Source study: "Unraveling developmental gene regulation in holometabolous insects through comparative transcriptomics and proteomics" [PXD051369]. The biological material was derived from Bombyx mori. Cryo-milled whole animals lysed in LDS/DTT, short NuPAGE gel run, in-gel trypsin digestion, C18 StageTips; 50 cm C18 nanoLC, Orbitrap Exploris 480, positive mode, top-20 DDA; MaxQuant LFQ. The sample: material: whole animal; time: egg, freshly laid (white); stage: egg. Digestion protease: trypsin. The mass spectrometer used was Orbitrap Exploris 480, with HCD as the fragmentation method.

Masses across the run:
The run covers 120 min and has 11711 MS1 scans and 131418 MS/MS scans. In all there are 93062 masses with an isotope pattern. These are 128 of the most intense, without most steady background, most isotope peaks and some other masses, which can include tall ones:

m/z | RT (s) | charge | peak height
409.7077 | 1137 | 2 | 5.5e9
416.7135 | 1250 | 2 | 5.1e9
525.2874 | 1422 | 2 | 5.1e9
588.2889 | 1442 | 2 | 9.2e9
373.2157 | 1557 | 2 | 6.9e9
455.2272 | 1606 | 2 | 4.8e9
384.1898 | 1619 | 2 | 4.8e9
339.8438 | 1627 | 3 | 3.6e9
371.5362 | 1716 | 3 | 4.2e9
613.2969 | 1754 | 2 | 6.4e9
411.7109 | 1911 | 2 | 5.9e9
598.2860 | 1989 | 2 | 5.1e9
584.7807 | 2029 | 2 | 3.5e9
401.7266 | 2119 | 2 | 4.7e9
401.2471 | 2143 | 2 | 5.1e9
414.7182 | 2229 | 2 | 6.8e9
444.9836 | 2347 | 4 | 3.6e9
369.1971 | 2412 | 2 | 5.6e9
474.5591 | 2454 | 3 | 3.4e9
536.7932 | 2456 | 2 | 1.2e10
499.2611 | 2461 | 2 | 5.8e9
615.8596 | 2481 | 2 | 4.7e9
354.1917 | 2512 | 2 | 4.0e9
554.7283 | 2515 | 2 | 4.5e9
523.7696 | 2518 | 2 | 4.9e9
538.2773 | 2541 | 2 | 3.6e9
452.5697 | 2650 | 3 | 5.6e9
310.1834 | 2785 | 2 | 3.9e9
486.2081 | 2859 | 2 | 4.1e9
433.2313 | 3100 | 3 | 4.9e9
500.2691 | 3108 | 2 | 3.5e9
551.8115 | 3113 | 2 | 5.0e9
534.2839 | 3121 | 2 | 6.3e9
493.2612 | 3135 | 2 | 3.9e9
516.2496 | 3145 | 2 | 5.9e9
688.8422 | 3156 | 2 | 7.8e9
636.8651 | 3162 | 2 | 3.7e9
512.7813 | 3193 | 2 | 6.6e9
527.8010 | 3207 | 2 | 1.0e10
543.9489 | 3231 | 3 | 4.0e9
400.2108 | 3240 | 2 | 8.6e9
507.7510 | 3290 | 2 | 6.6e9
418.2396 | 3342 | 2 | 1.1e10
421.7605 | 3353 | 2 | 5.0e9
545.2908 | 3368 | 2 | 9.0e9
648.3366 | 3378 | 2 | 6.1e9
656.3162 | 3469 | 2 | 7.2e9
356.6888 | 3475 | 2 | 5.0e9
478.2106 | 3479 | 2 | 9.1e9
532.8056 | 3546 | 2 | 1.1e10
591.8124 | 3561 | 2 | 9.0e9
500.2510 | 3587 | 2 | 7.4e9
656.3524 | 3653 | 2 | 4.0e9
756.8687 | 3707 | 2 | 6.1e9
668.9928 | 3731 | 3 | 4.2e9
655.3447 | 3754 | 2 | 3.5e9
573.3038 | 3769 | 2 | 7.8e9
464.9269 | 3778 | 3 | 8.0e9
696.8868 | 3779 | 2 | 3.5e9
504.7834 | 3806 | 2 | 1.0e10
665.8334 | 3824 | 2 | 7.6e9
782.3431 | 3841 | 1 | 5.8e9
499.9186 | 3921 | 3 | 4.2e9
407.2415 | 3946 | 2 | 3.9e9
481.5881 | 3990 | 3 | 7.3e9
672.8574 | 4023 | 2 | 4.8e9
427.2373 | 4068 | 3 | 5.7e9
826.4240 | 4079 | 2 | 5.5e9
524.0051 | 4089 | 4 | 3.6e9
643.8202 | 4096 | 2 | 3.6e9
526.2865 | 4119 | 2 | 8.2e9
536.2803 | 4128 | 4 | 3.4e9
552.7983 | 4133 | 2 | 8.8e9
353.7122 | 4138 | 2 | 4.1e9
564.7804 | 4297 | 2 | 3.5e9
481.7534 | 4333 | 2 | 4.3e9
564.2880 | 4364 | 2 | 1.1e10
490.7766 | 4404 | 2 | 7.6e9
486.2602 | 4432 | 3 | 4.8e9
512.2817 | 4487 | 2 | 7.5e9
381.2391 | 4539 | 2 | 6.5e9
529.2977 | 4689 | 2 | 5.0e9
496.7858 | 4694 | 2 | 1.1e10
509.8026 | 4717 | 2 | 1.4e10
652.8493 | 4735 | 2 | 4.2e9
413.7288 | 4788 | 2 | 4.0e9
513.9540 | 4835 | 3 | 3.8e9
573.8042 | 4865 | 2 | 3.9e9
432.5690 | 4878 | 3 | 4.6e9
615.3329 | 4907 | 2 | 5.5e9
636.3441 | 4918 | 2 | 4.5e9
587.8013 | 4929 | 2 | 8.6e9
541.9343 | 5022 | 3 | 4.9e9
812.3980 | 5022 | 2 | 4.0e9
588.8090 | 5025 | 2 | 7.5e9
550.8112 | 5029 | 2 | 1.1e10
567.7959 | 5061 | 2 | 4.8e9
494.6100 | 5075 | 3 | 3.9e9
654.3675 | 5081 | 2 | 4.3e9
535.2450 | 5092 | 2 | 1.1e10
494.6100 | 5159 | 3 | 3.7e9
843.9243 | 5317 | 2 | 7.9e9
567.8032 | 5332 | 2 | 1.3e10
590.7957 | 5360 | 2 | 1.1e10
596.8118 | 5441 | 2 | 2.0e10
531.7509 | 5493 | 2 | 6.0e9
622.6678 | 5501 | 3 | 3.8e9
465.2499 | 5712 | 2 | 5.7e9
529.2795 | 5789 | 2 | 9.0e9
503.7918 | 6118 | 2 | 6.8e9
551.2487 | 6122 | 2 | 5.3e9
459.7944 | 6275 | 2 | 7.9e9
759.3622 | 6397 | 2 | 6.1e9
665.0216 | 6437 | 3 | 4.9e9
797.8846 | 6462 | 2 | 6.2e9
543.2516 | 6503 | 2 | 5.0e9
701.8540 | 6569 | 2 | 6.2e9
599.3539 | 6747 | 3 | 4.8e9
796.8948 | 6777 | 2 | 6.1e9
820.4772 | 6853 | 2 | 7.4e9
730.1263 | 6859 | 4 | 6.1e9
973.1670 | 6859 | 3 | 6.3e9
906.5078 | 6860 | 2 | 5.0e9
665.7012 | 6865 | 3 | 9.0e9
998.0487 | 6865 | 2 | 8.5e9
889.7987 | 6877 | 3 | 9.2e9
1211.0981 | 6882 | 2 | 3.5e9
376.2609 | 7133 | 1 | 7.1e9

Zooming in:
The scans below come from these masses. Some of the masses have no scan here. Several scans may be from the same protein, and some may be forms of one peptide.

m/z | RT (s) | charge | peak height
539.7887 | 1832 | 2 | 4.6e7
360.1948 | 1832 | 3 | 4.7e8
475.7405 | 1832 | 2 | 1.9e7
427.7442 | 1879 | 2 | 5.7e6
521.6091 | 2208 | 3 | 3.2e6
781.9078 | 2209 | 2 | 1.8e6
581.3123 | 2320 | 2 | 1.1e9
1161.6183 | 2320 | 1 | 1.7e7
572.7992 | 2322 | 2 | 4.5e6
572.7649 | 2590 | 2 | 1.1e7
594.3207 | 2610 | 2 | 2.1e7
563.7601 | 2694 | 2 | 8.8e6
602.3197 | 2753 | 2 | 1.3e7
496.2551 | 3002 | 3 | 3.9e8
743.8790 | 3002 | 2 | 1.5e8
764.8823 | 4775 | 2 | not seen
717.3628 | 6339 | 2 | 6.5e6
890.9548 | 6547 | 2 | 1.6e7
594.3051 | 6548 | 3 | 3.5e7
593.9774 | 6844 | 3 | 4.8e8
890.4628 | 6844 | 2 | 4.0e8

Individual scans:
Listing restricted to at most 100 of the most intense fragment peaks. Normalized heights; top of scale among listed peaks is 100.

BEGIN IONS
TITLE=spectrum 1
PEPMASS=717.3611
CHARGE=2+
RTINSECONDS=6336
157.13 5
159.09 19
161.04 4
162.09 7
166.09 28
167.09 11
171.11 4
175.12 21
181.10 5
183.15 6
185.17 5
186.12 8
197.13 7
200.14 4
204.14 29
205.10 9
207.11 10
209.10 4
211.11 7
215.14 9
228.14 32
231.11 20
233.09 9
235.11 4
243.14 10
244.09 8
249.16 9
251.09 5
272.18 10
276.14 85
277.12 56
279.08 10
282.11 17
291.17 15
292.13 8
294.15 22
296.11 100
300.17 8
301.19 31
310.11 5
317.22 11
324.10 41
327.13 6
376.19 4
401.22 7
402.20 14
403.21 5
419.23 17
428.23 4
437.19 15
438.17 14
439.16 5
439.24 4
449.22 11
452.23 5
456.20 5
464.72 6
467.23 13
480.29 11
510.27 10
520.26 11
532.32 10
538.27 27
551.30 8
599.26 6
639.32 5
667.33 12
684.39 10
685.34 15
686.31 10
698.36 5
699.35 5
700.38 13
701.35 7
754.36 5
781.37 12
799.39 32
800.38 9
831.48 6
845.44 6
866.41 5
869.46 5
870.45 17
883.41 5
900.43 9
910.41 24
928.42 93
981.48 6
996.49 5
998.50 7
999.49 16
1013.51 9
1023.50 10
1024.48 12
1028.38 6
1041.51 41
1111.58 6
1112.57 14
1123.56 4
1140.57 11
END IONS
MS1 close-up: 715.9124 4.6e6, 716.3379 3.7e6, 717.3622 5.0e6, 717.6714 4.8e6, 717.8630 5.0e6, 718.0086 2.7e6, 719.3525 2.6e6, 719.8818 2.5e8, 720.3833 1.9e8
Putative peptide: ELSHAFNEIVQF, 0.99
Protein: Apolipophorins (A0A8R2AKU9)
Matched peaks: 166.09 [y1], 215.14 [a2], 243.14 [b2], 276.14 [y2-H2O], 277.12 [y2-NH3], 294.15 [y2], 376.19 [y3-NH3], 449.22 [b4-H2O], 456.20 [b8-NH3++], 464.72 [b8++], 467.23 [b4], 510.27 [a5], 520.26 [b5-H2O], 538.27 [b5], 667.33 [b6-H2O], 685.34 [b6], 781.37 [b7-H2O], 799.39 [b7], 900.43 [a8], 910.41 [b8-H2O], 928.42 [b8], 1013.51 [a9], 1023.50 [b9-H2O], 1024.48 [b9-NH3], 1041.51 [b9], 1112.57 [a10], 1123.56 [b10-NH3], 1140.57 [b10]

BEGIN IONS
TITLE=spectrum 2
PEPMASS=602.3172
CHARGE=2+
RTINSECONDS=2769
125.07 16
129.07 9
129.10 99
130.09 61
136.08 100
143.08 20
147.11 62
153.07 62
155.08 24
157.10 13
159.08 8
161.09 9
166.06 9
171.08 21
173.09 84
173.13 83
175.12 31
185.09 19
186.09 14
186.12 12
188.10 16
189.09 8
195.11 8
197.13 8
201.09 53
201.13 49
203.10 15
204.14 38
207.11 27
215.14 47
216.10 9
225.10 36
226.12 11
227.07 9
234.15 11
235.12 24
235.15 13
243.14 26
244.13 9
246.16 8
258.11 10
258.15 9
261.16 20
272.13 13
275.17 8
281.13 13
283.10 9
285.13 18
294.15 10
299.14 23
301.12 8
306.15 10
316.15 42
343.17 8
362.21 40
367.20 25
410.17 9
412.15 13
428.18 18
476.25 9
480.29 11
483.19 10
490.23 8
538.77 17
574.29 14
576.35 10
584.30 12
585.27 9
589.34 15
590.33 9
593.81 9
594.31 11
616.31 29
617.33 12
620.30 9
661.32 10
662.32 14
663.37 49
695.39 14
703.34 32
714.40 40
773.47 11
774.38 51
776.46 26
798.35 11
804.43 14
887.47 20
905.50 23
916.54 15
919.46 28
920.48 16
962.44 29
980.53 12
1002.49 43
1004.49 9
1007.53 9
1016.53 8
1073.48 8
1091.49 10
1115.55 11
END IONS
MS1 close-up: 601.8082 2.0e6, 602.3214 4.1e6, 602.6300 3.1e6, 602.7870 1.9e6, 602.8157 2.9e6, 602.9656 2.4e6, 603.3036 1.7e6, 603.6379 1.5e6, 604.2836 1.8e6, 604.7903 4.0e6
Putative peptide: [Acetyl]-AGQEISTISQK, 0.70
Protein: Apolipophorins (A0A8R2AKU9), if the peptide is right
Matched peaks: 129.10 [y1-H2O], 130.09 [y1-NH3], 143.08 [a2], 147.11 [y1], 153.07 [b2-H2O], 171.08 [b2], 258.15 [y2-NH3], 275.17 [y2], 281.13 [b3-H2O], 299.14 [b3], 362.21 [y3], 428.18 [b4], 663.37 [y6], 776.46 [y7], 905.50 [y8], 1016.53 [y9-NH3]

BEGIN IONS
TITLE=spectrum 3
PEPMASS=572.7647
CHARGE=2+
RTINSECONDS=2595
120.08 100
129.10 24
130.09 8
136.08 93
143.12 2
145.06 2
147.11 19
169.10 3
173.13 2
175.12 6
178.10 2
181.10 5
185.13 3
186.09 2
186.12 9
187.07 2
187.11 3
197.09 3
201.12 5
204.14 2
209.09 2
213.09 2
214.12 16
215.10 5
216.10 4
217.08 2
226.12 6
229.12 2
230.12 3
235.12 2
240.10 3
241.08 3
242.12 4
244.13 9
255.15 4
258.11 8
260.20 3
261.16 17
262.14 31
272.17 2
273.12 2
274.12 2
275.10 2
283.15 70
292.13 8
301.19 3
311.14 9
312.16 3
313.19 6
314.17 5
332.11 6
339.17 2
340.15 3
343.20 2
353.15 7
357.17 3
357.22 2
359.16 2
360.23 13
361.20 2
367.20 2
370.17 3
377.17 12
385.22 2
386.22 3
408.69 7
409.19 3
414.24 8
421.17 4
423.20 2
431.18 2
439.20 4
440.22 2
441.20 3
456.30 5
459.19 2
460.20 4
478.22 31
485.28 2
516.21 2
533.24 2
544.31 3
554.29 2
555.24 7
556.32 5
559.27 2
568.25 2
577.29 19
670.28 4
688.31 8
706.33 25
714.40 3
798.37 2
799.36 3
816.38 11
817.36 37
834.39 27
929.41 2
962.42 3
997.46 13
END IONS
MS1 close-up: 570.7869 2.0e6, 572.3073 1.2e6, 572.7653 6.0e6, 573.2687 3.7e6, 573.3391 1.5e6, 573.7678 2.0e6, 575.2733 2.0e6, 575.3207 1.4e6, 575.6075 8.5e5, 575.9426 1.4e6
Putative peptide: FYQEVTDDK, 0.99
Protein: Apolipophorins (A0A8R2AKU9)
Matched peaks: 120.08 [imm(F)], 129.10 [y1-H2O], 130.09 [y1-NH3], 136.08 [imm(Y)], 147.11 [y1], 173.13 [internal-VT-CO], 201.12 [internal-VT], 217.08 [internal-TD], 229.12 [internal-EV], 230.12 [internal-QE-CO], 240.10 [internal-QE-H2O], 244.13 [y2-H2O], 258.11 [internal-QE], 262.14 [y2], 283.15 [a2], 292.13 [internal-YQ], 311.14 [b2], 332.11 [internal-TDD], 359.16 [y3-H2O], 377.17 [y3], 408.69 [y7-H2O++], 421.17 [internal-YQE], 431.18 [internal-VTDD], 439.20 [b3], 460.20 [y4-H2O], 478.22 [y4], 559.27 [y5-H2O], 568.25 [b4], 577.29 [y5], 706.33 [y6], 816.38 [y7-H2O], 817.36 [y7-NH3], 834.39 [y7], 997.46 [y8]

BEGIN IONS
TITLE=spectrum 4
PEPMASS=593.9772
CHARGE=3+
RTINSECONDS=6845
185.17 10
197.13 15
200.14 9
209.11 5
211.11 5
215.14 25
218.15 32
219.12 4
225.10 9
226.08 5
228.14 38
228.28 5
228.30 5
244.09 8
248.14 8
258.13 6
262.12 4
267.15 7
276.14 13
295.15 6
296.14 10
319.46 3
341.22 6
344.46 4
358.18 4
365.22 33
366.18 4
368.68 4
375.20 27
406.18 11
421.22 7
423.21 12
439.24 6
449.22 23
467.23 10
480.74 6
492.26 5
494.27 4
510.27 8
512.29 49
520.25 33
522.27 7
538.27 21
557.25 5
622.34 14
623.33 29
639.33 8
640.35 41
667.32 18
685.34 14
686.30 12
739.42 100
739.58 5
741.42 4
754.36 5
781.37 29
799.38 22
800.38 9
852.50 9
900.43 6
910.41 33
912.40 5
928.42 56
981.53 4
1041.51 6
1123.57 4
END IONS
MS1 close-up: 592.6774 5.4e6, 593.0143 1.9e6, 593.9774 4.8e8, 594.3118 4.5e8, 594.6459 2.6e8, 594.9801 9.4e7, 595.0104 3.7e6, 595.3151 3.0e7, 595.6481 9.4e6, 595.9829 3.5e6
Compared with scan 1, this peptide measures about 346.20 Da heavier. Recurring here: scan 1's b4, b5, b6, b7, b8 and b9. Moved by the same mass: scan 1's y1 to 512.29 (y4 here), y2 to 640.35 (y5 here).
Putative peptide: ELSHAFNEIVQFFAK, 0.99
Protein: Apolipophorins (A0A8R2AKU9)
Matched peaks: 200.14 [y2-H2O], 209.11 [internal-HA], 215.14 [a2], 218.15 [y2], 219.12 [internal-AF], 225.10 [internal-SH], 226.08 [internal-NE-H2O], 228.14 [internal-VQ], 244.09 [internal-NE], 248.14 [internal-QF-CO], 262.12 [internal-FN], 267.15 [internal-FF-CO], 276.14 [internal-QF], 295.15 [internal-FF], 296.14 [internal-SHA], 341.22 [internal-IVQ], 365.22 [y3], 375.20 [internal-VQF], 423.21 [internal-QFF], 439.24 [a4], 449.22 [b4-H2O], 467.23 [b4], 510.27 [a5], 512.29 [y4], 520.25 [b5-H2O], 522.27 [internal-VQFF], 538.27 [b5], 623.33 [y5-NH3], 640.35 [y5], 667.32 [b6-H2O], 685.34 [b6], 739.42 [y6], 781.37 [b7-H2O], 799.38 [b7], 852.50 [y7], 900.43 [a8], 910.41 [b8-H2O], 928.42 [b8], 1041.51 [b9]

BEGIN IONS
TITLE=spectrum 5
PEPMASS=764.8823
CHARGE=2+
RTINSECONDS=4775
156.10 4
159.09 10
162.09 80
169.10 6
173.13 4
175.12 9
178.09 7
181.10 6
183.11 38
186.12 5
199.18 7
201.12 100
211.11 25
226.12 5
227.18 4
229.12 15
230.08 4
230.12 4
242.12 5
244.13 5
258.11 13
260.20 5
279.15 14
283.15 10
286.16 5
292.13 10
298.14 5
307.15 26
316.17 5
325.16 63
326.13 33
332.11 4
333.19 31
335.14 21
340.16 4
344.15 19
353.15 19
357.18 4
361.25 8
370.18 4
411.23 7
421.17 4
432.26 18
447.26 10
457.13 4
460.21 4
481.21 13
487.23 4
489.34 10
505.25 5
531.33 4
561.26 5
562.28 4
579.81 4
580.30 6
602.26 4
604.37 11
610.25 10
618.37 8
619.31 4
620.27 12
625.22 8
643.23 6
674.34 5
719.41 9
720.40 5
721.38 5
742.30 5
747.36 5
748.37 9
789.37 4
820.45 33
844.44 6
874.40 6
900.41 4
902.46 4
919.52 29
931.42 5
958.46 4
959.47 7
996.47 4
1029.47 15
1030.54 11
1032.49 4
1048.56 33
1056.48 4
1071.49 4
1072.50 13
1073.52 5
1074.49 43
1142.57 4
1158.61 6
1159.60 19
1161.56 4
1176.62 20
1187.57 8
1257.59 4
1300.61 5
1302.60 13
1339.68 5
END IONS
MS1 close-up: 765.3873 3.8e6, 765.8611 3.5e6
Putative peptide: [Acetyl]-FYQEVTDDKTLK, 0.80
Protein: Apolipophorins (A0A8R2AKU9), if the peptide is right
Matched peaks: 162.09 [a1], 260.20 [y2], 325.16 [a2], 332.11 [internal-TDD], 335.14 [b2-H2O], 353.15 [b2], 357.18 [internal-QEV], 361.25 [y3], 460.21 [internal-TDDK], 481.21 [b3], 489.34 [y4], 579.81 [y10-H2O++], 580.30 [y10-NH3++], 604.37 [y5], 610.25 [b4], 719.41 [y6], 820.45 [y7], 919.52 [y8], 1030.54 [y9-H2O], 1048.56 [y9], 1158.61 [y10-H2O], 1159.60 [y10-NH3], 1176.62 [y10], 1339.68 [y11]

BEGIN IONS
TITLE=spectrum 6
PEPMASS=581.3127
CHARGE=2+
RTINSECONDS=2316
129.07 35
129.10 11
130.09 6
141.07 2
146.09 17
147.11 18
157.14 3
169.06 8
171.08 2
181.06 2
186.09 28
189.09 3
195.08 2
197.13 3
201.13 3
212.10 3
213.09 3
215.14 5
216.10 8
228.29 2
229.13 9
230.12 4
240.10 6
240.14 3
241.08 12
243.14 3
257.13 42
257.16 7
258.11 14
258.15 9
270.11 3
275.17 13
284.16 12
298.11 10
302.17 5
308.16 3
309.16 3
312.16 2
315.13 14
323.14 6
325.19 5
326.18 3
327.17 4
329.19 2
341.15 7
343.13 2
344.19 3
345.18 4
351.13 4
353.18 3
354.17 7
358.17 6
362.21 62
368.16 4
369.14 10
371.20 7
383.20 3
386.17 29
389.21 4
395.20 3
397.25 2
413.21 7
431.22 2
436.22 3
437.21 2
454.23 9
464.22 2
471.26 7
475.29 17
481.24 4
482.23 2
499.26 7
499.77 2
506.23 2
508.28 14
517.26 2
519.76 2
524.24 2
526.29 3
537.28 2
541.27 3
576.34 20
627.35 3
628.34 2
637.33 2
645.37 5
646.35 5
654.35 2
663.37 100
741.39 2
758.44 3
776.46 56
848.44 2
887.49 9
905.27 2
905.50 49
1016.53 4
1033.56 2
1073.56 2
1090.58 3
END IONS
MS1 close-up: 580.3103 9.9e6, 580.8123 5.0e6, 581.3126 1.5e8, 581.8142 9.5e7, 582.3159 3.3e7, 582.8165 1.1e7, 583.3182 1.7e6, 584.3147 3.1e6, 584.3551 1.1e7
Putative peptide: AGQEISTISQK, 0.99
Protein: Apolipophorins (A0A8R2AKU9)
Matched peaks: 129.07 [b2], 129.10 [y1-H2O], 130.09 [y1-NH3], 147.11 [y1], 171.08 [internal-ST-H2O], 186.09 [internal-GQ], 189.09 [internal-ST], 197.13 [internal-TI-H2O], 201.13 [internal-IS], 215.14 [internal-TI], 216.10 [internal-SQ], 229.13 [a3], 230.12 [internal-QE-CO], 240.10 [b3-NH3], 243.14 [internal-EI], 257.13 [b3], 257.16 [y2-H2O], 258.11 [internal-QE], 258.15 [y2-NH3], 275.17 [y2], 284.16 [internal-IST-H2O], 302.17 [internal-IST], 315.13 [internal-GQE], 344.19 [y3-H2O], 345.18 [y3-NH3], 353.18 [internal-QEI-H2O], 358.17 [a4], 362.21 [y3], 368.16 [b4-H2O], 369.14 [b4-NH3], 371.20 [internal-QEI], 386.17 [b4], 389.21 [internal-STIS], 431.22 [internal-EIST], 471.26 [a5], 475.29 [y4], 481.24 [b5-H2O], 482.23 [b5-NH3], 499.26 [b5], 508.28 [y9-H2O++], 537.28 [y10-NH3++], 576.34 [y5], 645.37 [y6-H2O], 646.35 [y6-NH3], 663.37 [y6], 776.46 [y7], 887.49 [y8-H2O], 905.50 [y8], 1016.53 [y9-NH3], 1033.56 [y9], 1073.56 [y10-NH3], 1090.58 [y10]

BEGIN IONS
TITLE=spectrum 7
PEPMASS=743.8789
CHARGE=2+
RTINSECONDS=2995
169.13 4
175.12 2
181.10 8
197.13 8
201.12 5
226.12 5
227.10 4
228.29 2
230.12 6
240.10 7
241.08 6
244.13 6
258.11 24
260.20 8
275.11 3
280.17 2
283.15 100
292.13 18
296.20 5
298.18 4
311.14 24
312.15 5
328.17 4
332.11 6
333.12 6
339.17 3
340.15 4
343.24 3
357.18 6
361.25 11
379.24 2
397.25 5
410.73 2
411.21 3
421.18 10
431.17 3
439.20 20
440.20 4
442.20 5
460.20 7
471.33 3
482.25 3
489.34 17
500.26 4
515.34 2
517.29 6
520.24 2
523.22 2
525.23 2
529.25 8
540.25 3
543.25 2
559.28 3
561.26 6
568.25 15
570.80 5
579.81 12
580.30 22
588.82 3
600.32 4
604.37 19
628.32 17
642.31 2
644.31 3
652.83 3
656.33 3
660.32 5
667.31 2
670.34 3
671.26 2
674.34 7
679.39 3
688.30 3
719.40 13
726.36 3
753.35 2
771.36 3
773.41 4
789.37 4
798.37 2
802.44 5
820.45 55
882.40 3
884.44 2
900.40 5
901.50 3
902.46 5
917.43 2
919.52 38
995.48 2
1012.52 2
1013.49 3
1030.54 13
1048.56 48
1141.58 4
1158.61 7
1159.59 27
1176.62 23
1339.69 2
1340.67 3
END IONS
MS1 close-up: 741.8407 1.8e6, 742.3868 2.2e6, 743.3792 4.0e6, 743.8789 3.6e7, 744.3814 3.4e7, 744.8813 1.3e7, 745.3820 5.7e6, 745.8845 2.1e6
Relative to scan 3, the neutral mass is about 342.23 Da heavier. The peaks in common include scan 3's b2, b3 and b4. Moved by the same mass: that scan's y1 to 489.34 (y4 here), y2 to 604.37 (y5 here), y3 to 719.40 (y6 here), y4 to 820.45 (y7 here), y5 to 919.52 (y8 here).
Putative peptide: FYQEVTDDKTLK, 0.99
Protein: Apolipophorins (A0A8R2AKU9)
Matched peaks: 201.12 [internal-VT], 230.12 [internal-QE-CO], 240.10 [internal-QE-H2O], 244.13 [internal-DK], 258.11 [internal-QE], 260.20 [y2], 283.15 [a2], 292.13 [internal-YQ], 311.14 [b2], 332.11 [internal-TDD], 339.17 [internal-QEV-H2O], 343.24 [y3-H2O], 357.18 [internal-QEV], 361.25 [y3], 410.73 [y7++], 411.21 [a3], 421.18 [internal-YQE], 439.20 [b3], 471.33 [y4-H2O], 489.34 [y4], 520.24 [internal-YQEV], 540.25 [a4], 568.25 [b4], 579.81 [y10-H2O++], 580.30 [y10-NH3++], 588.82 [y10++], 604.37 [y5], 667.31 [b5], 719.40 [y6], 802.44 [y7-H2O], 820.45 [y7], 901.50 [y8-H2O], 919.52 [y8], 1030.54 [y9-H2O], 1048.56 [y9], 1158.61 [y10-H2O], 1159.59 [y10-NH3], 1176.62 [y10], 1339.69 [y11]

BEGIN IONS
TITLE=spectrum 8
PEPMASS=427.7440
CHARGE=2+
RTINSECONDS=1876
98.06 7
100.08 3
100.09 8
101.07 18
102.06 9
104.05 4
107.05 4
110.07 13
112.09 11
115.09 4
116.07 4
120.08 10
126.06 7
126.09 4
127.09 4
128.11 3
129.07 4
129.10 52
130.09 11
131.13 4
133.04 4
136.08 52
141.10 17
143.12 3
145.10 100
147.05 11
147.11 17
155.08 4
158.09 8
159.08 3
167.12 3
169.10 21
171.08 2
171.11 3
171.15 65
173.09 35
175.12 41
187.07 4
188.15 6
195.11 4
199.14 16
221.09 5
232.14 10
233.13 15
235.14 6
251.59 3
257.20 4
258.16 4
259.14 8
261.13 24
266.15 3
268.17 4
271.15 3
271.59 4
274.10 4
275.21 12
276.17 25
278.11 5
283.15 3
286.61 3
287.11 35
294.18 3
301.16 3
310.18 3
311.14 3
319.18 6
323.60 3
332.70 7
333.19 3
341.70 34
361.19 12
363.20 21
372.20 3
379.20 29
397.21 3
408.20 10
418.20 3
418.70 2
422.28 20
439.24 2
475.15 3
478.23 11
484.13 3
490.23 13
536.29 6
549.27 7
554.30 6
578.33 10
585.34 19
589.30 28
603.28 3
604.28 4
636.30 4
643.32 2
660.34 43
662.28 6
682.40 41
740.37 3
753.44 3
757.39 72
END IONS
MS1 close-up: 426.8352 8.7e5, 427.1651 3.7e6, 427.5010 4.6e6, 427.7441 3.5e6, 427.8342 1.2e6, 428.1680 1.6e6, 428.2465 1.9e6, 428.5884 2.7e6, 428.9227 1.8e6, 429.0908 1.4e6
Putative peptide: TAPYFKK, 0.99
Protein: Apolipophorins (A0A8R2AKU9)
Matched peaks: 120.08 [imm(F)], 129.10 [y1-H2O], 130.09 [y1-NH3], 136.08 [imm(Y)], 145.10 [a2], 147.11 [y1], 155.08 [b2-H2O], 173.09 [b2], 257.20 [y2-H2O], 275.21 [y2], 333.19 [y5-NH3++], 341.70 [y5++], 408.20 [internal-PYF], 422.28 [y3], 439.24 [internal-YFK], 536.29 [internal-PYFK], 585.34 [y4], 682.40 [y5], 753.44 [y6]

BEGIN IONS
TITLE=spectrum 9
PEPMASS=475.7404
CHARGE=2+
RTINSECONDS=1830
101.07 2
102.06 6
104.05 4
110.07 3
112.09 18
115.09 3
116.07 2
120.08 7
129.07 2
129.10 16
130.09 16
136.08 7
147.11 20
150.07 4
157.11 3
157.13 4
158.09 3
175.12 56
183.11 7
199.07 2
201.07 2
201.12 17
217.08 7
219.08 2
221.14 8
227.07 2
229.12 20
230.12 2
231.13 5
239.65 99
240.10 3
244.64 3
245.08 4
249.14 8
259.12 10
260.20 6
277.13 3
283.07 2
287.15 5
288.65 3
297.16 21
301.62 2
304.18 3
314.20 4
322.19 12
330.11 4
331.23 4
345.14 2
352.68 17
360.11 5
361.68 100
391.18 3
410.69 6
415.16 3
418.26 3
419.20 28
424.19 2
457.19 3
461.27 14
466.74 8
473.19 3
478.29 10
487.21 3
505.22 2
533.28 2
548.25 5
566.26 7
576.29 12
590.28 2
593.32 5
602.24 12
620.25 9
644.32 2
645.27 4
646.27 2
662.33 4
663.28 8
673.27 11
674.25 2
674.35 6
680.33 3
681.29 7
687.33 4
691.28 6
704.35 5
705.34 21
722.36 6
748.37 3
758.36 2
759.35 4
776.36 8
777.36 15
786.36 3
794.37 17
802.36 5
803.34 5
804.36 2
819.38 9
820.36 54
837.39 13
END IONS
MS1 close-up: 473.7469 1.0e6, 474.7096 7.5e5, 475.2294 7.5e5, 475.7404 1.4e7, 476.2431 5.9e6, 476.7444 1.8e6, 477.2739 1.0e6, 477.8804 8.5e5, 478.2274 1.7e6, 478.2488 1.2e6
Putative peptide: IDEDFRR, 0.99
Protein: Apolipophorins (A0A8R2AKU9)
Matched peaks: 102.06 [imm(E)], 112.09 [imm(R-NH3)], 120.08 [imm(F)], 157.11 [y1-H2O], 158.09 [y1-NH3], 175.12 [y1], 201.12 [a2], 217.08 [internal-DE-CO], 227.07 [internal-DE-H2O], 229.12 [b2], 245.08 [internal-DE], 288.65 [y4-NH3++], 297.16 [y4++], 304.18 [internal-FR], 314.20 [y2-NH3], 352.68 [y5-H2O++], 360.11 [internal-DED], 361.68 [y5++], 410.69 [y6-NH3++], 419.20 [y6++], 461.27 [y3-NH3], 466.74 [p-H2O++], 473.19 [b4], 478.29 [y3], 548.25 [internal-EDFR], 576.29 [y4-NH3], 593.32 [y4], 704.35 [y5-H2O], 705.34 [y5-NH3], 722.36 [y5], 748.37 [a6], 776.36 [b6], 819.38 [y6-H2O], 820.36 [y6-NH3], 837.39 [y6]

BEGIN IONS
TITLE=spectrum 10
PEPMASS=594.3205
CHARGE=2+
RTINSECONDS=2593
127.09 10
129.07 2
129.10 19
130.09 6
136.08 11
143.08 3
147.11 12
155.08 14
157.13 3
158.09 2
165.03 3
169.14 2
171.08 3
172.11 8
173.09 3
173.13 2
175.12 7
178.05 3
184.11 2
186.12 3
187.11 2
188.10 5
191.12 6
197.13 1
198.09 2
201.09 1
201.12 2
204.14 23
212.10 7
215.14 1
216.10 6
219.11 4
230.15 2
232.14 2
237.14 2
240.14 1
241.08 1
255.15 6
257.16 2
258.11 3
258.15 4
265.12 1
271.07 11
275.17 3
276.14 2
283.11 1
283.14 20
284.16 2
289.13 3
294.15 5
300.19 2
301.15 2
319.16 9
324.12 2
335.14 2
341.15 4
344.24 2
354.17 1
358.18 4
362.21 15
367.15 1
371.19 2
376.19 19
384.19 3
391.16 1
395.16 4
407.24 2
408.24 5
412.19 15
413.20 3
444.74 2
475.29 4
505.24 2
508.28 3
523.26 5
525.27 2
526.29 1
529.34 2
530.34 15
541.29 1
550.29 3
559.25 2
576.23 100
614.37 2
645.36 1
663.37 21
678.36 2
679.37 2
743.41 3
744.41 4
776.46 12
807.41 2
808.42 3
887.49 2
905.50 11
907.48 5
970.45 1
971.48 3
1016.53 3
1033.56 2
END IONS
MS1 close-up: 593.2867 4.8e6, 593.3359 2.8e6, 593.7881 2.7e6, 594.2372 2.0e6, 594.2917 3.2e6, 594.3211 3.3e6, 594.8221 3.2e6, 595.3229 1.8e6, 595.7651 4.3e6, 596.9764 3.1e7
Relative to scan 6, this peptide measures about 26.02 Da heavier. Shared peaks include that scan's y1, y2, y3, y4, y6, y7, y8 and y9. Moved by the same mass: that scan's b2 to 155.08, b3 to 283.14, b4 to 412.19, b5 to 525.27.
Putative peptide: [Delta:H(2)C(2)]-AGQEISTISQK, 0.85
Protein: Apolipophorins (A0A8R2AKU9)
Matched peaks: 127.09 [a2], 129.10 [y1-H2O], 130.09 [y1-NH3], 147.11 [y1], 155.08 [b2], 255.15 [a3], 257.16 [y2-H2O], 258.15 [y2-NH3], 275.17 [y2], 283.14 [b3], 362.21 [y3], 371.19 [internal-QEI], 384.19 [a4], 395.16 [b4-NH3], 412.19 [b4], 444.74 [y8-NH3++], 475.29 [y4], 508.28 [y9-H2O++], 525.27 [b5], 645.36 [y6-H2O], 663.37 [y6], 776.46 [y7], 887.49 [y8-H2O], 905.50 [y8], 1016.53 [y9-NH3], 1033.56 [y9]

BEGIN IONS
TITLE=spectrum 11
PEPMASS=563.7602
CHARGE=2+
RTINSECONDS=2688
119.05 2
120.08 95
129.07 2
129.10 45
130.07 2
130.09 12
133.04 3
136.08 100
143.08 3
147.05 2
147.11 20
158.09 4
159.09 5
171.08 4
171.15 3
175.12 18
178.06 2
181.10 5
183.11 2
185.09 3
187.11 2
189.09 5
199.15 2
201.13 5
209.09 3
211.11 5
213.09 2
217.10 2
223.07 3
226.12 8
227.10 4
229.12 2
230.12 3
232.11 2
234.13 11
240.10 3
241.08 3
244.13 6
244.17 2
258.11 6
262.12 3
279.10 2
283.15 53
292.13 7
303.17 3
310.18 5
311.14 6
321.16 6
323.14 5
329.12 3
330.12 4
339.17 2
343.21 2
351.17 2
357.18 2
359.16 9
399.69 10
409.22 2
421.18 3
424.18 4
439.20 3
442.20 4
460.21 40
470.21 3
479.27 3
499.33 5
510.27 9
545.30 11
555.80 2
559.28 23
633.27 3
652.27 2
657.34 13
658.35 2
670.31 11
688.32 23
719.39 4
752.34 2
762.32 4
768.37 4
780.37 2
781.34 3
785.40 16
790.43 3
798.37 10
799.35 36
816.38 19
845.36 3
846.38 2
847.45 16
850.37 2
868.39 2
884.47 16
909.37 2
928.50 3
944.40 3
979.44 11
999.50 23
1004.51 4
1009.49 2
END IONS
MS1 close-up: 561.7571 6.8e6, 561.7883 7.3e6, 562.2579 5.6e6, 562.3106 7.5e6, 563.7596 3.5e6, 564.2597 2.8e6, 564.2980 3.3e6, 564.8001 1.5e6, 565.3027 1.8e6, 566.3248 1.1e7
Compared with scan 3, the neutral mass is about 18.01 Da lighter. The peaks in common include that scan's b2, b3 and y1. Shifted by that mass: scan 3's y2 to 244.13, y3 to 359.16, y4 to 460.21, y5 to 559.28, y6 to 688.32.
Putative peptide: FYQEVTDD[Dehydrated]K, 0.85
Protein: Apolipophorins (A0A8R2AKU9)
Matched peaks: 120.08 [imm(F)], 129.10 [y1-H2O], 130.09 [y1-NH3], 136.08 [imm(Y)], 147.11 [y1], 183.11 [internal-VT-H2O], 201.13 [internal-VT], 226.12 [y2-H2O], 227.10 [y2-NH3], 230.12 [internal-QE-CO], 240.10 [internal-QE-H2O], 244.13 [y2], 258.11 [internal-QE], 283.15 [a2], 292.13 [internal-YQ], 311.14 [b2], 339.17 [internal-QEV-H2O], 357.18 [internal-QEV], 359.16 [y3], 399.69 [y7-H2O++], 421.18 [internal-YQE], 439.20 [b3], 442.20 [y4-H2O], 460.21 [y4], 559.28 [y5], 670.31 [y6-H2O], 688.32 [y6], 798.37 [y7-H2O], 799.35 [y7-NH3], 816.38 [y7], 979.44 [y8]

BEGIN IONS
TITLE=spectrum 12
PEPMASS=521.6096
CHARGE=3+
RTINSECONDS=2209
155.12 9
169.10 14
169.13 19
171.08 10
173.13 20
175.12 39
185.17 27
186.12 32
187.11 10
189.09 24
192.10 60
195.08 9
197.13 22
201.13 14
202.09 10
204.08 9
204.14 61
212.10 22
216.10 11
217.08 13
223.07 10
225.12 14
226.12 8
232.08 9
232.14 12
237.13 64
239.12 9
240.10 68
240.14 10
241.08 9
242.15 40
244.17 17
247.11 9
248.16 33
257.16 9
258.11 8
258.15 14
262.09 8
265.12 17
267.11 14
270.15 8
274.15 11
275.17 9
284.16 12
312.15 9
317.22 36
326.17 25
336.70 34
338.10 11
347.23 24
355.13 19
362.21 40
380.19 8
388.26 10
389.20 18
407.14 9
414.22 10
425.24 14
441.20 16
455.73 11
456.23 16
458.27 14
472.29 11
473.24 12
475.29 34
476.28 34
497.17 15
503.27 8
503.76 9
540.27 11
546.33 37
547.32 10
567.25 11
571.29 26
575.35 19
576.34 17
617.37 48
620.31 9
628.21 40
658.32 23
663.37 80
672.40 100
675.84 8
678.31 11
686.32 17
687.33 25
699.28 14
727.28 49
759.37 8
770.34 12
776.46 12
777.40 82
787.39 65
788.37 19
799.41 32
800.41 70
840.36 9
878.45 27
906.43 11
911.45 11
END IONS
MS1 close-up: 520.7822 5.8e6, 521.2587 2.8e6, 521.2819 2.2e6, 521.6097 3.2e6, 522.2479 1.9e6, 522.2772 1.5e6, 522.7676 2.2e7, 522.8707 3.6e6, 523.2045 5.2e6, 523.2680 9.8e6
Putative peptide: SEK[Carbamidomethyl]AGQEISTISQK, 0.35
Protein: Apolipophorins (A0A8R2AKU9), if the peptide is right
Matched peaks: 189.09 [a2], 217.08 [b2], 237.13 [b4++], 257.16 [y2-H2O], 258.15 [y2-NH3], 275.17 [y2], 362.21 [y3], 458.27 [y4-NH3], 473.24 [b4], 475.29 [y4], 576.34 [y5], 658.32 [b6], 663.37 [y6], 770.34 [b7-NH3], 776.46 [y7]

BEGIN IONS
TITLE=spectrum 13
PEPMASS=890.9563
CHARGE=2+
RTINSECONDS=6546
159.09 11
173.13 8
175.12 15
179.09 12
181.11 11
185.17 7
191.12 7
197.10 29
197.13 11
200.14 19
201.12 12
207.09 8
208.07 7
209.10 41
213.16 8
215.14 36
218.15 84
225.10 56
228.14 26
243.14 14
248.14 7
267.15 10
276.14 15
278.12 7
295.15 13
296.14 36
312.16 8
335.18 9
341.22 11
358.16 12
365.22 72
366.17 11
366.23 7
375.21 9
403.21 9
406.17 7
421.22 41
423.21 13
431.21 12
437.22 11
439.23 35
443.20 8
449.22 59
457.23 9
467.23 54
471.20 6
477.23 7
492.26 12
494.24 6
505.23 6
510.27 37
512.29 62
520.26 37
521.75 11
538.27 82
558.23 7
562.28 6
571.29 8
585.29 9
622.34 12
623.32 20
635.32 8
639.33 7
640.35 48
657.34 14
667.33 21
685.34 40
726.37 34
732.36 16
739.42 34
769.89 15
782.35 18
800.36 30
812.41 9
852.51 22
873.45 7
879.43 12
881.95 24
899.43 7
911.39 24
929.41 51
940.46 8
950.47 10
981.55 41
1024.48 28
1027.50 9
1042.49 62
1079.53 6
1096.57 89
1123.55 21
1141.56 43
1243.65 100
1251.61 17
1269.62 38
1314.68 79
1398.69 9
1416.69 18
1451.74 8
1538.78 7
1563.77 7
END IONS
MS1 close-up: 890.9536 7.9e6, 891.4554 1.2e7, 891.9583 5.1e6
Against scan 4, this peptide measures about 0.99 Da heavier. The peaks in common include scan 4's b5, b6, y2, y3, y4, y5, y6 and y7. Shifted by that mass: that scan's b7 to 800.36, b8 to 929.41, b9 to 1042.49.
Putative peptide: ELSHAFN[Deamidated]EIVQFFAK, 0.99
Protein: Apolipophorins (A0A8R2AKU9)
Matched peaks: 181.11 [internal-HA-CO], 185.17 [internal-IV-CO], 197.10 [internal-SH-CO], 200.14 [y2-H2O], 201.12 [y2-NH3], 207.09 [internal-SH-H2O], 209.10 [internal-HA], 213.16 [internal-IV], 215.14 [a2], 218.15 [y2], 225.10 [internal-SH], 228.14 [internal-VQ], 243.14 [b2], 248.14 [internal-QF-CO], 267.15 [internal-FF-CO], 276.14 [internal-QF], 278.12 [internal-SHA-H2O], 295.15 [internal-FF], 296.14 [internal-SHA], 312.16 [b3-H2O], 341.22 [internal-IVQ], 358.16 [internal-N[Deamidated]EI], 365.22 [y3], 375.21 [internal-VQF], 423.21 [internal-QFF], 439.23 [a4], 443.20 [internal-SHAF], 449.22 [b4-H2O], 457.23 [internal-N[Deamidated]EIV], 467.23 [b4], 471.20 [internal-HAFN[Deamidated]], 505.23 [internal-FN[Deamidated]EI], 510.27 [a5], 512.29 [y4], 520.26 [b5-H2O], 521.75 [b9++], 538.27 [b5], 562.28 [b10-H2O++], 571.29 [b10++], 623.32 [y5-NH3], 635.32 [b11++], 640.35 [y5], 657.34 [a6], 667.33 [b6-H2O], 685.34 [b6], 726.37 [y12++], 739.42 [y6], 769.89 [y13++], 782.35 [b7-H2O], 800.36 [b7], 852.51 [y7], 881.95 [p-H2O++], 911.39 [b8-H2O], 929.41 [b8], 981.55 [y8], 1024.48 [b9-H2O], 1042.49 [b9], 1096.57 [y9], 1123.55 [b10-H2O], 1141.56 [b10], 1243.65 [y10], 1251.61 [b11-H2O], 1269.62 [b11], 1314.68 [y11], 1398.69 [b12-H2O], 1416.69 [b12], 1451.74 [y12], 1538.78 [y13], 1563.77 [b13]

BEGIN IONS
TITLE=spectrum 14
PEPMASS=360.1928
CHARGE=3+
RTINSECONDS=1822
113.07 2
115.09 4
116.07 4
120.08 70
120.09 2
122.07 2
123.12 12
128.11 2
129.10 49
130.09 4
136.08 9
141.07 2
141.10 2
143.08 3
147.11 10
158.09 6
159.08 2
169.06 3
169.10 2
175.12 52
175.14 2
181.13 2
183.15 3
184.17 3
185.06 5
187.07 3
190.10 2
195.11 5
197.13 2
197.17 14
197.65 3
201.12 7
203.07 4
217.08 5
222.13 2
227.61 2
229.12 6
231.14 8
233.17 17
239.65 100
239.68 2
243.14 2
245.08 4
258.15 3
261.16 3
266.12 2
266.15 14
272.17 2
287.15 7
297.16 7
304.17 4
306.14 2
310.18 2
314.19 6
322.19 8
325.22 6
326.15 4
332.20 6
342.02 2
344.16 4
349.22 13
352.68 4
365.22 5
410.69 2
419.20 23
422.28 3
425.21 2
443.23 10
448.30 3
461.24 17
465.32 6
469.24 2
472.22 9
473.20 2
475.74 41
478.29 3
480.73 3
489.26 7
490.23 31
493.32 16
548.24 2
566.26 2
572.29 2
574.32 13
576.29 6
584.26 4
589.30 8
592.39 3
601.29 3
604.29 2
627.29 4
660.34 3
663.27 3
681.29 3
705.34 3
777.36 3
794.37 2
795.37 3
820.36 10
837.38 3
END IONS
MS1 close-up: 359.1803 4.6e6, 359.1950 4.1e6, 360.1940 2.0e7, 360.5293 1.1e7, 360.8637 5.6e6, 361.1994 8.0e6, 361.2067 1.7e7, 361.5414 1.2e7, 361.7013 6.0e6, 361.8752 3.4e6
Against scan 9, this peptide measures about 128.09 Da heavier. The peaks in common include scan 9's y1, y3, y4++ and y6++. Shifted by that mass: that scan's b4 to 601.29 (b5 here).
Putative peptide: KIDEDFRR, 0.90
Protein: Apolipophorins (A0A8R2AKU9)
Matched peaks: 120.08 [imm(F)], 158.09 [y1-NH3], 175.12 [y1], 201.12 [internal-ID-CO], 217.08 [internal-DE-CO], 229.12 [internal-ID], 231.14 [y3-NH3++], 239.65 [y3++], 245.08 [internal-DE], 297.16 [y4++], 314.19 [y2-NH3], 352.68 [y5-H2O++], 410.69 [y6-NH3++], 419.20 [y6++], 469.24 [b4-NH3], 475.74 [y7++], 478.29 [y3], 576.29 [y4-NH3], 584.26 [b5-NH3], 601.29 [b5], 705.34 [y5-NH3], 820.36 [y6-NH3]

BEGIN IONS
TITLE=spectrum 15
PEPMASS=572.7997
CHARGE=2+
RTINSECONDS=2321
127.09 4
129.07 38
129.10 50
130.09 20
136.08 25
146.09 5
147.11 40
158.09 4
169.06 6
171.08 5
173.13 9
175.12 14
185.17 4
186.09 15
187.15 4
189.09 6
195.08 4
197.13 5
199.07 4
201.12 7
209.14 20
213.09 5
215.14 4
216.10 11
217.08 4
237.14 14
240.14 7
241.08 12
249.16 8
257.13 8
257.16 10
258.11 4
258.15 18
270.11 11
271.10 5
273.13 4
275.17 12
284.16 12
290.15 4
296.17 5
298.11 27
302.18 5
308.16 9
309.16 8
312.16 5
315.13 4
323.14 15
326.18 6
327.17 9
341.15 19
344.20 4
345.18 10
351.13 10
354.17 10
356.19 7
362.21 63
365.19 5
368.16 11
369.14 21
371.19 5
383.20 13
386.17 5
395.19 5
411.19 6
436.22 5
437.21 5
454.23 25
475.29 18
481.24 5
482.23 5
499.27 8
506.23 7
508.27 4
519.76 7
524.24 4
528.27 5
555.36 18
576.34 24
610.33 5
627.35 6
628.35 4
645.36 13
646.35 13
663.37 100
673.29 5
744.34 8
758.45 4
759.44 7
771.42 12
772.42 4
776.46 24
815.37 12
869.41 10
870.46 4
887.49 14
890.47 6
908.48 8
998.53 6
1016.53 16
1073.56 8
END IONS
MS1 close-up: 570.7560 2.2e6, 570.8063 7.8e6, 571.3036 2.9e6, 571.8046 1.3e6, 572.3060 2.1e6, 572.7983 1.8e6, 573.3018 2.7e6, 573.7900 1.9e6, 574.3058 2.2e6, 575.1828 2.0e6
Putative peptide: AGEQ[Ammonia-loss]ISTISQK, 0.40 or AGQ[Ammonia-loss]EISTISQK, 0.25
Matched peaks under the best match: 129.07 [b2], 129.10 [y1-H2O], 130.09 [y1-NH3], 147.11 [y1], 171.08 [internal-ST-H2O], 173.13 [internal-IS-CO], 187.15 [internal-TI-CO], 189.09 [internal-ST], 197.13 [internal-TI-H2O], 201.12 [internal-IS], 213.09 [internal-EQ[Ammonia-loss]-CO], 215.14 [internal-TI], 216.10 [internal-SQ], 241.08 [internal-EQ[Ammonia-loss]], 257.16 [y2-H2O], 258.11 [b3], 258.15 [y2-NH3], 275.17 [y2], 298.11 [internal-GEQ[Ammonia-loss]], 341.15 [a4], 344.20 [y3-H2O], 345.18 [y3-NH3], 351.13 [b4-H2O], 354.17 [internal-EQ[Ammonia-loss]I], 362.21 [y3], 369.14 [b4], 411.19 [internal-GEQ[Ammonia-loss]I], 454.23 [a5], 475.29 [y4], 482.23 [b5], 528.27 [y10-H2O++], 576.34 [y5], 645.36 [y6-H2O], 646.35 [y6-NH3], 663.37 [y6], 758.45 [y7-H2O], 776.46 [y7], 870.46 [y8-NH3], 887.49 [y8], 998.53 [y9-H2O], 1016.53 [y9], 1073.56 [y10]

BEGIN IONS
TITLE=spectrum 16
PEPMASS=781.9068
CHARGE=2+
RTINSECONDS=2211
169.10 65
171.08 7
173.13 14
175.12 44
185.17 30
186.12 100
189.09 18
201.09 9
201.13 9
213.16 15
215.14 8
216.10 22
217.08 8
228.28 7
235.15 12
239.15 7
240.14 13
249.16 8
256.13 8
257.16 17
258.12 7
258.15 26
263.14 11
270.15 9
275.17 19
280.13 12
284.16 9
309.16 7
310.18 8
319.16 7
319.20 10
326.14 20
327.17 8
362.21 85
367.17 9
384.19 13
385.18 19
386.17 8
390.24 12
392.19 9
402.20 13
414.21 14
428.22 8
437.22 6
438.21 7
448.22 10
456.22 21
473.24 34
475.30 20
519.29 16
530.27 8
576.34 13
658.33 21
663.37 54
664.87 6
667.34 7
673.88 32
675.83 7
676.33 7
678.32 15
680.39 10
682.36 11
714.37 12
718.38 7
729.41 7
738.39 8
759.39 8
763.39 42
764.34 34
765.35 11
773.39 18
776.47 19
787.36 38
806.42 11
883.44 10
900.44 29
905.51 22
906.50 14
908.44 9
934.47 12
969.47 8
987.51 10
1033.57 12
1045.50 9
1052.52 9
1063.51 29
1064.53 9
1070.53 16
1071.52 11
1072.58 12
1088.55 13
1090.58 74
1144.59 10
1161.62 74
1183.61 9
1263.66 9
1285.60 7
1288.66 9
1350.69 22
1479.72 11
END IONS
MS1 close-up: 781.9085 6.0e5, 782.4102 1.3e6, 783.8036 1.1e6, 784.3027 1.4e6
Relative to scan 6, the neutral mass is about 401.19 Da heavier. The peaks in common include that scan's y3, y4, y5, y6, y7, y8, y9 and y10. Shifted by that mass: that scan's b2 to 530.27 (b5 here), b3 to 658.33 (b6 here), b4 to 787.36 (b7 here), b5 to 900.44 (b8 here).
Putative peptide: SEK[Carbamidomethyl]AGQEISTISQK, 0.75
Protein: Apolipophorins (A0A8R2AKU9), if the peptide is right
Matched peaks: 173.13 [internal-IS-CO], 189.09 [a2], 201.13 [internal-IS], 215.14 [internal-TI], 216.10 [internal-SQ], 217.08 [b2], 257.16 [y2-H2O], 258.15 [y2-NH3], 275.17 [y2], 362.21 [y3], 384.19 [b3-H2O], 385.18 [b3-NH3], 386.17 [internal-AGQE], 402.20 [b3], 428.22 [internal-GQEI], 456.22 [b4-NH3], 473.24 [b4], 475.30 [y4], 530.27 [b5], 576.34 [y5], 658.33 [b6], 663.37 [y6], 664.87 [y12-H2O++], 673.88 [y12++], 738.39 [y13++], 773.39 [p-NH3++], 776.47 [y7], 787.36 [b7], 900.44 [b8], 905.51 [y8], 969.47 [b9-H2O], 1033.57 [y9], 1070.53 [b10-H2O], 1071.52 [b10-NH3], 1072.58 [y10-H2O], 1088.55 [b10], 1090.58 [y10], 1144.59 [y11-NH3], 1161.62 [y11], 1183.61 [b11-H2O], 1288.66 [b12]

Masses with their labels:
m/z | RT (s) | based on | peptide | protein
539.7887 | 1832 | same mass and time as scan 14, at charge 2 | KIDEDFRR | Apolipophorins (A0A8R2AKU9)
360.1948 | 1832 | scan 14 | KIDEDFRR | Apolipophorins (A0A8R2AKU9)
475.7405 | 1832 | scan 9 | IDEDFRR | Apolipophorins (A0A8R2AKU9)
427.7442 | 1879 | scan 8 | TAPYFKK | Apolipophorins (A0A8R2AKU9)
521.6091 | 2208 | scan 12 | SEK[Carbamidomethyl]AGQEISTISQK (only a guess) | Apolipophorins (A0A8R2AKU9), if the peptide is right
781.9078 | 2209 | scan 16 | SEK[Carbamidomethyl]AGQEISTISQK (uncertain) | Apolipophorins (A0A8R2AKU9), if the peptide is right
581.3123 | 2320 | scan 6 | AGQEISTISQK | Apolipophorins (A0A8R2AKU9)
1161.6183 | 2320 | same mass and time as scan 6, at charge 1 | AGQEISTISQK | Apolipophorins (A0A8R2AKU9)
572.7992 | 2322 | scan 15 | AGEQ[Ammonia-loss]ISTISQK (only a guess) | -
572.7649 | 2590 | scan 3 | FYQEVTDDK | Apolipophorins (A0A8R2AKU9)
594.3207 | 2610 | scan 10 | [Delta:H(2)C(2)]-AGQEISTISQK | Apolipophorins (A0A8R2AKU9)
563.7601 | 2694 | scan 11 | FYQEVTDD[Dehydrated]K | Apolipophorins (A0A8R2AKU9)
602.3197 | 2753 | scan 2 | [Acetyl]-AGQEISTISQK (uncertain) | Apolipophorins (A0A8R2AKU9), if the peptide is right
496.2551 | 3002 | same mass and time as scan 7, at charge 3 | FYQEVTDDKTLK | Apolipophorins (A0A8R2AKU9)
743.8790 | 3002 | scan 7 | FYQEVTDDKTLK | Apolipophorins (A0A8R2AKU9)
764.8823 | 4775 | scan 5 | [Acetyl]-FYQEVTDDKTLK (uncertain) | Apolipophorins (A0A8R2AKU9), if the peptide is right
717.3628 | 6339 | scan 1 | ELSHAFNEIVQF | Apolipophorins (A0A8R2AKU9)
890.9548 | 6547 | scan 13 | ELSHAFN[Deamidated]EIVQFFAK | Apolipophorins (A0A8R2AKU9)
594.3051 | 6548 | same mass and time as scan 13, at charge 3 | ELSHAFN[Deamidated]EIVQFFAK | Apolipophorins (A0A8R2AKU9)
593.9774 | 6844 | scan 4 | ELSHAFNEIVQFFAK | Apolipophorins (A0A8R2AKU9)
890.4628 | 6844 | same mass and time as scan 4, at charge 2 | ELSHAFNEIVQFFAK | Apolipophorins (A0A8R2AKU9)

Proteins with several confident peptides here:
- Scans 1, 3, 4, 6, 7, 8, 9, 10, 11, 13 and 14: 8 peptides of Apolipophorins (A0A8R2AKU9). These scans cover residues 2407-2431 and 2436-2462 of its 3314 residues. Scans 2, 5, 12 and 16 may belong here too.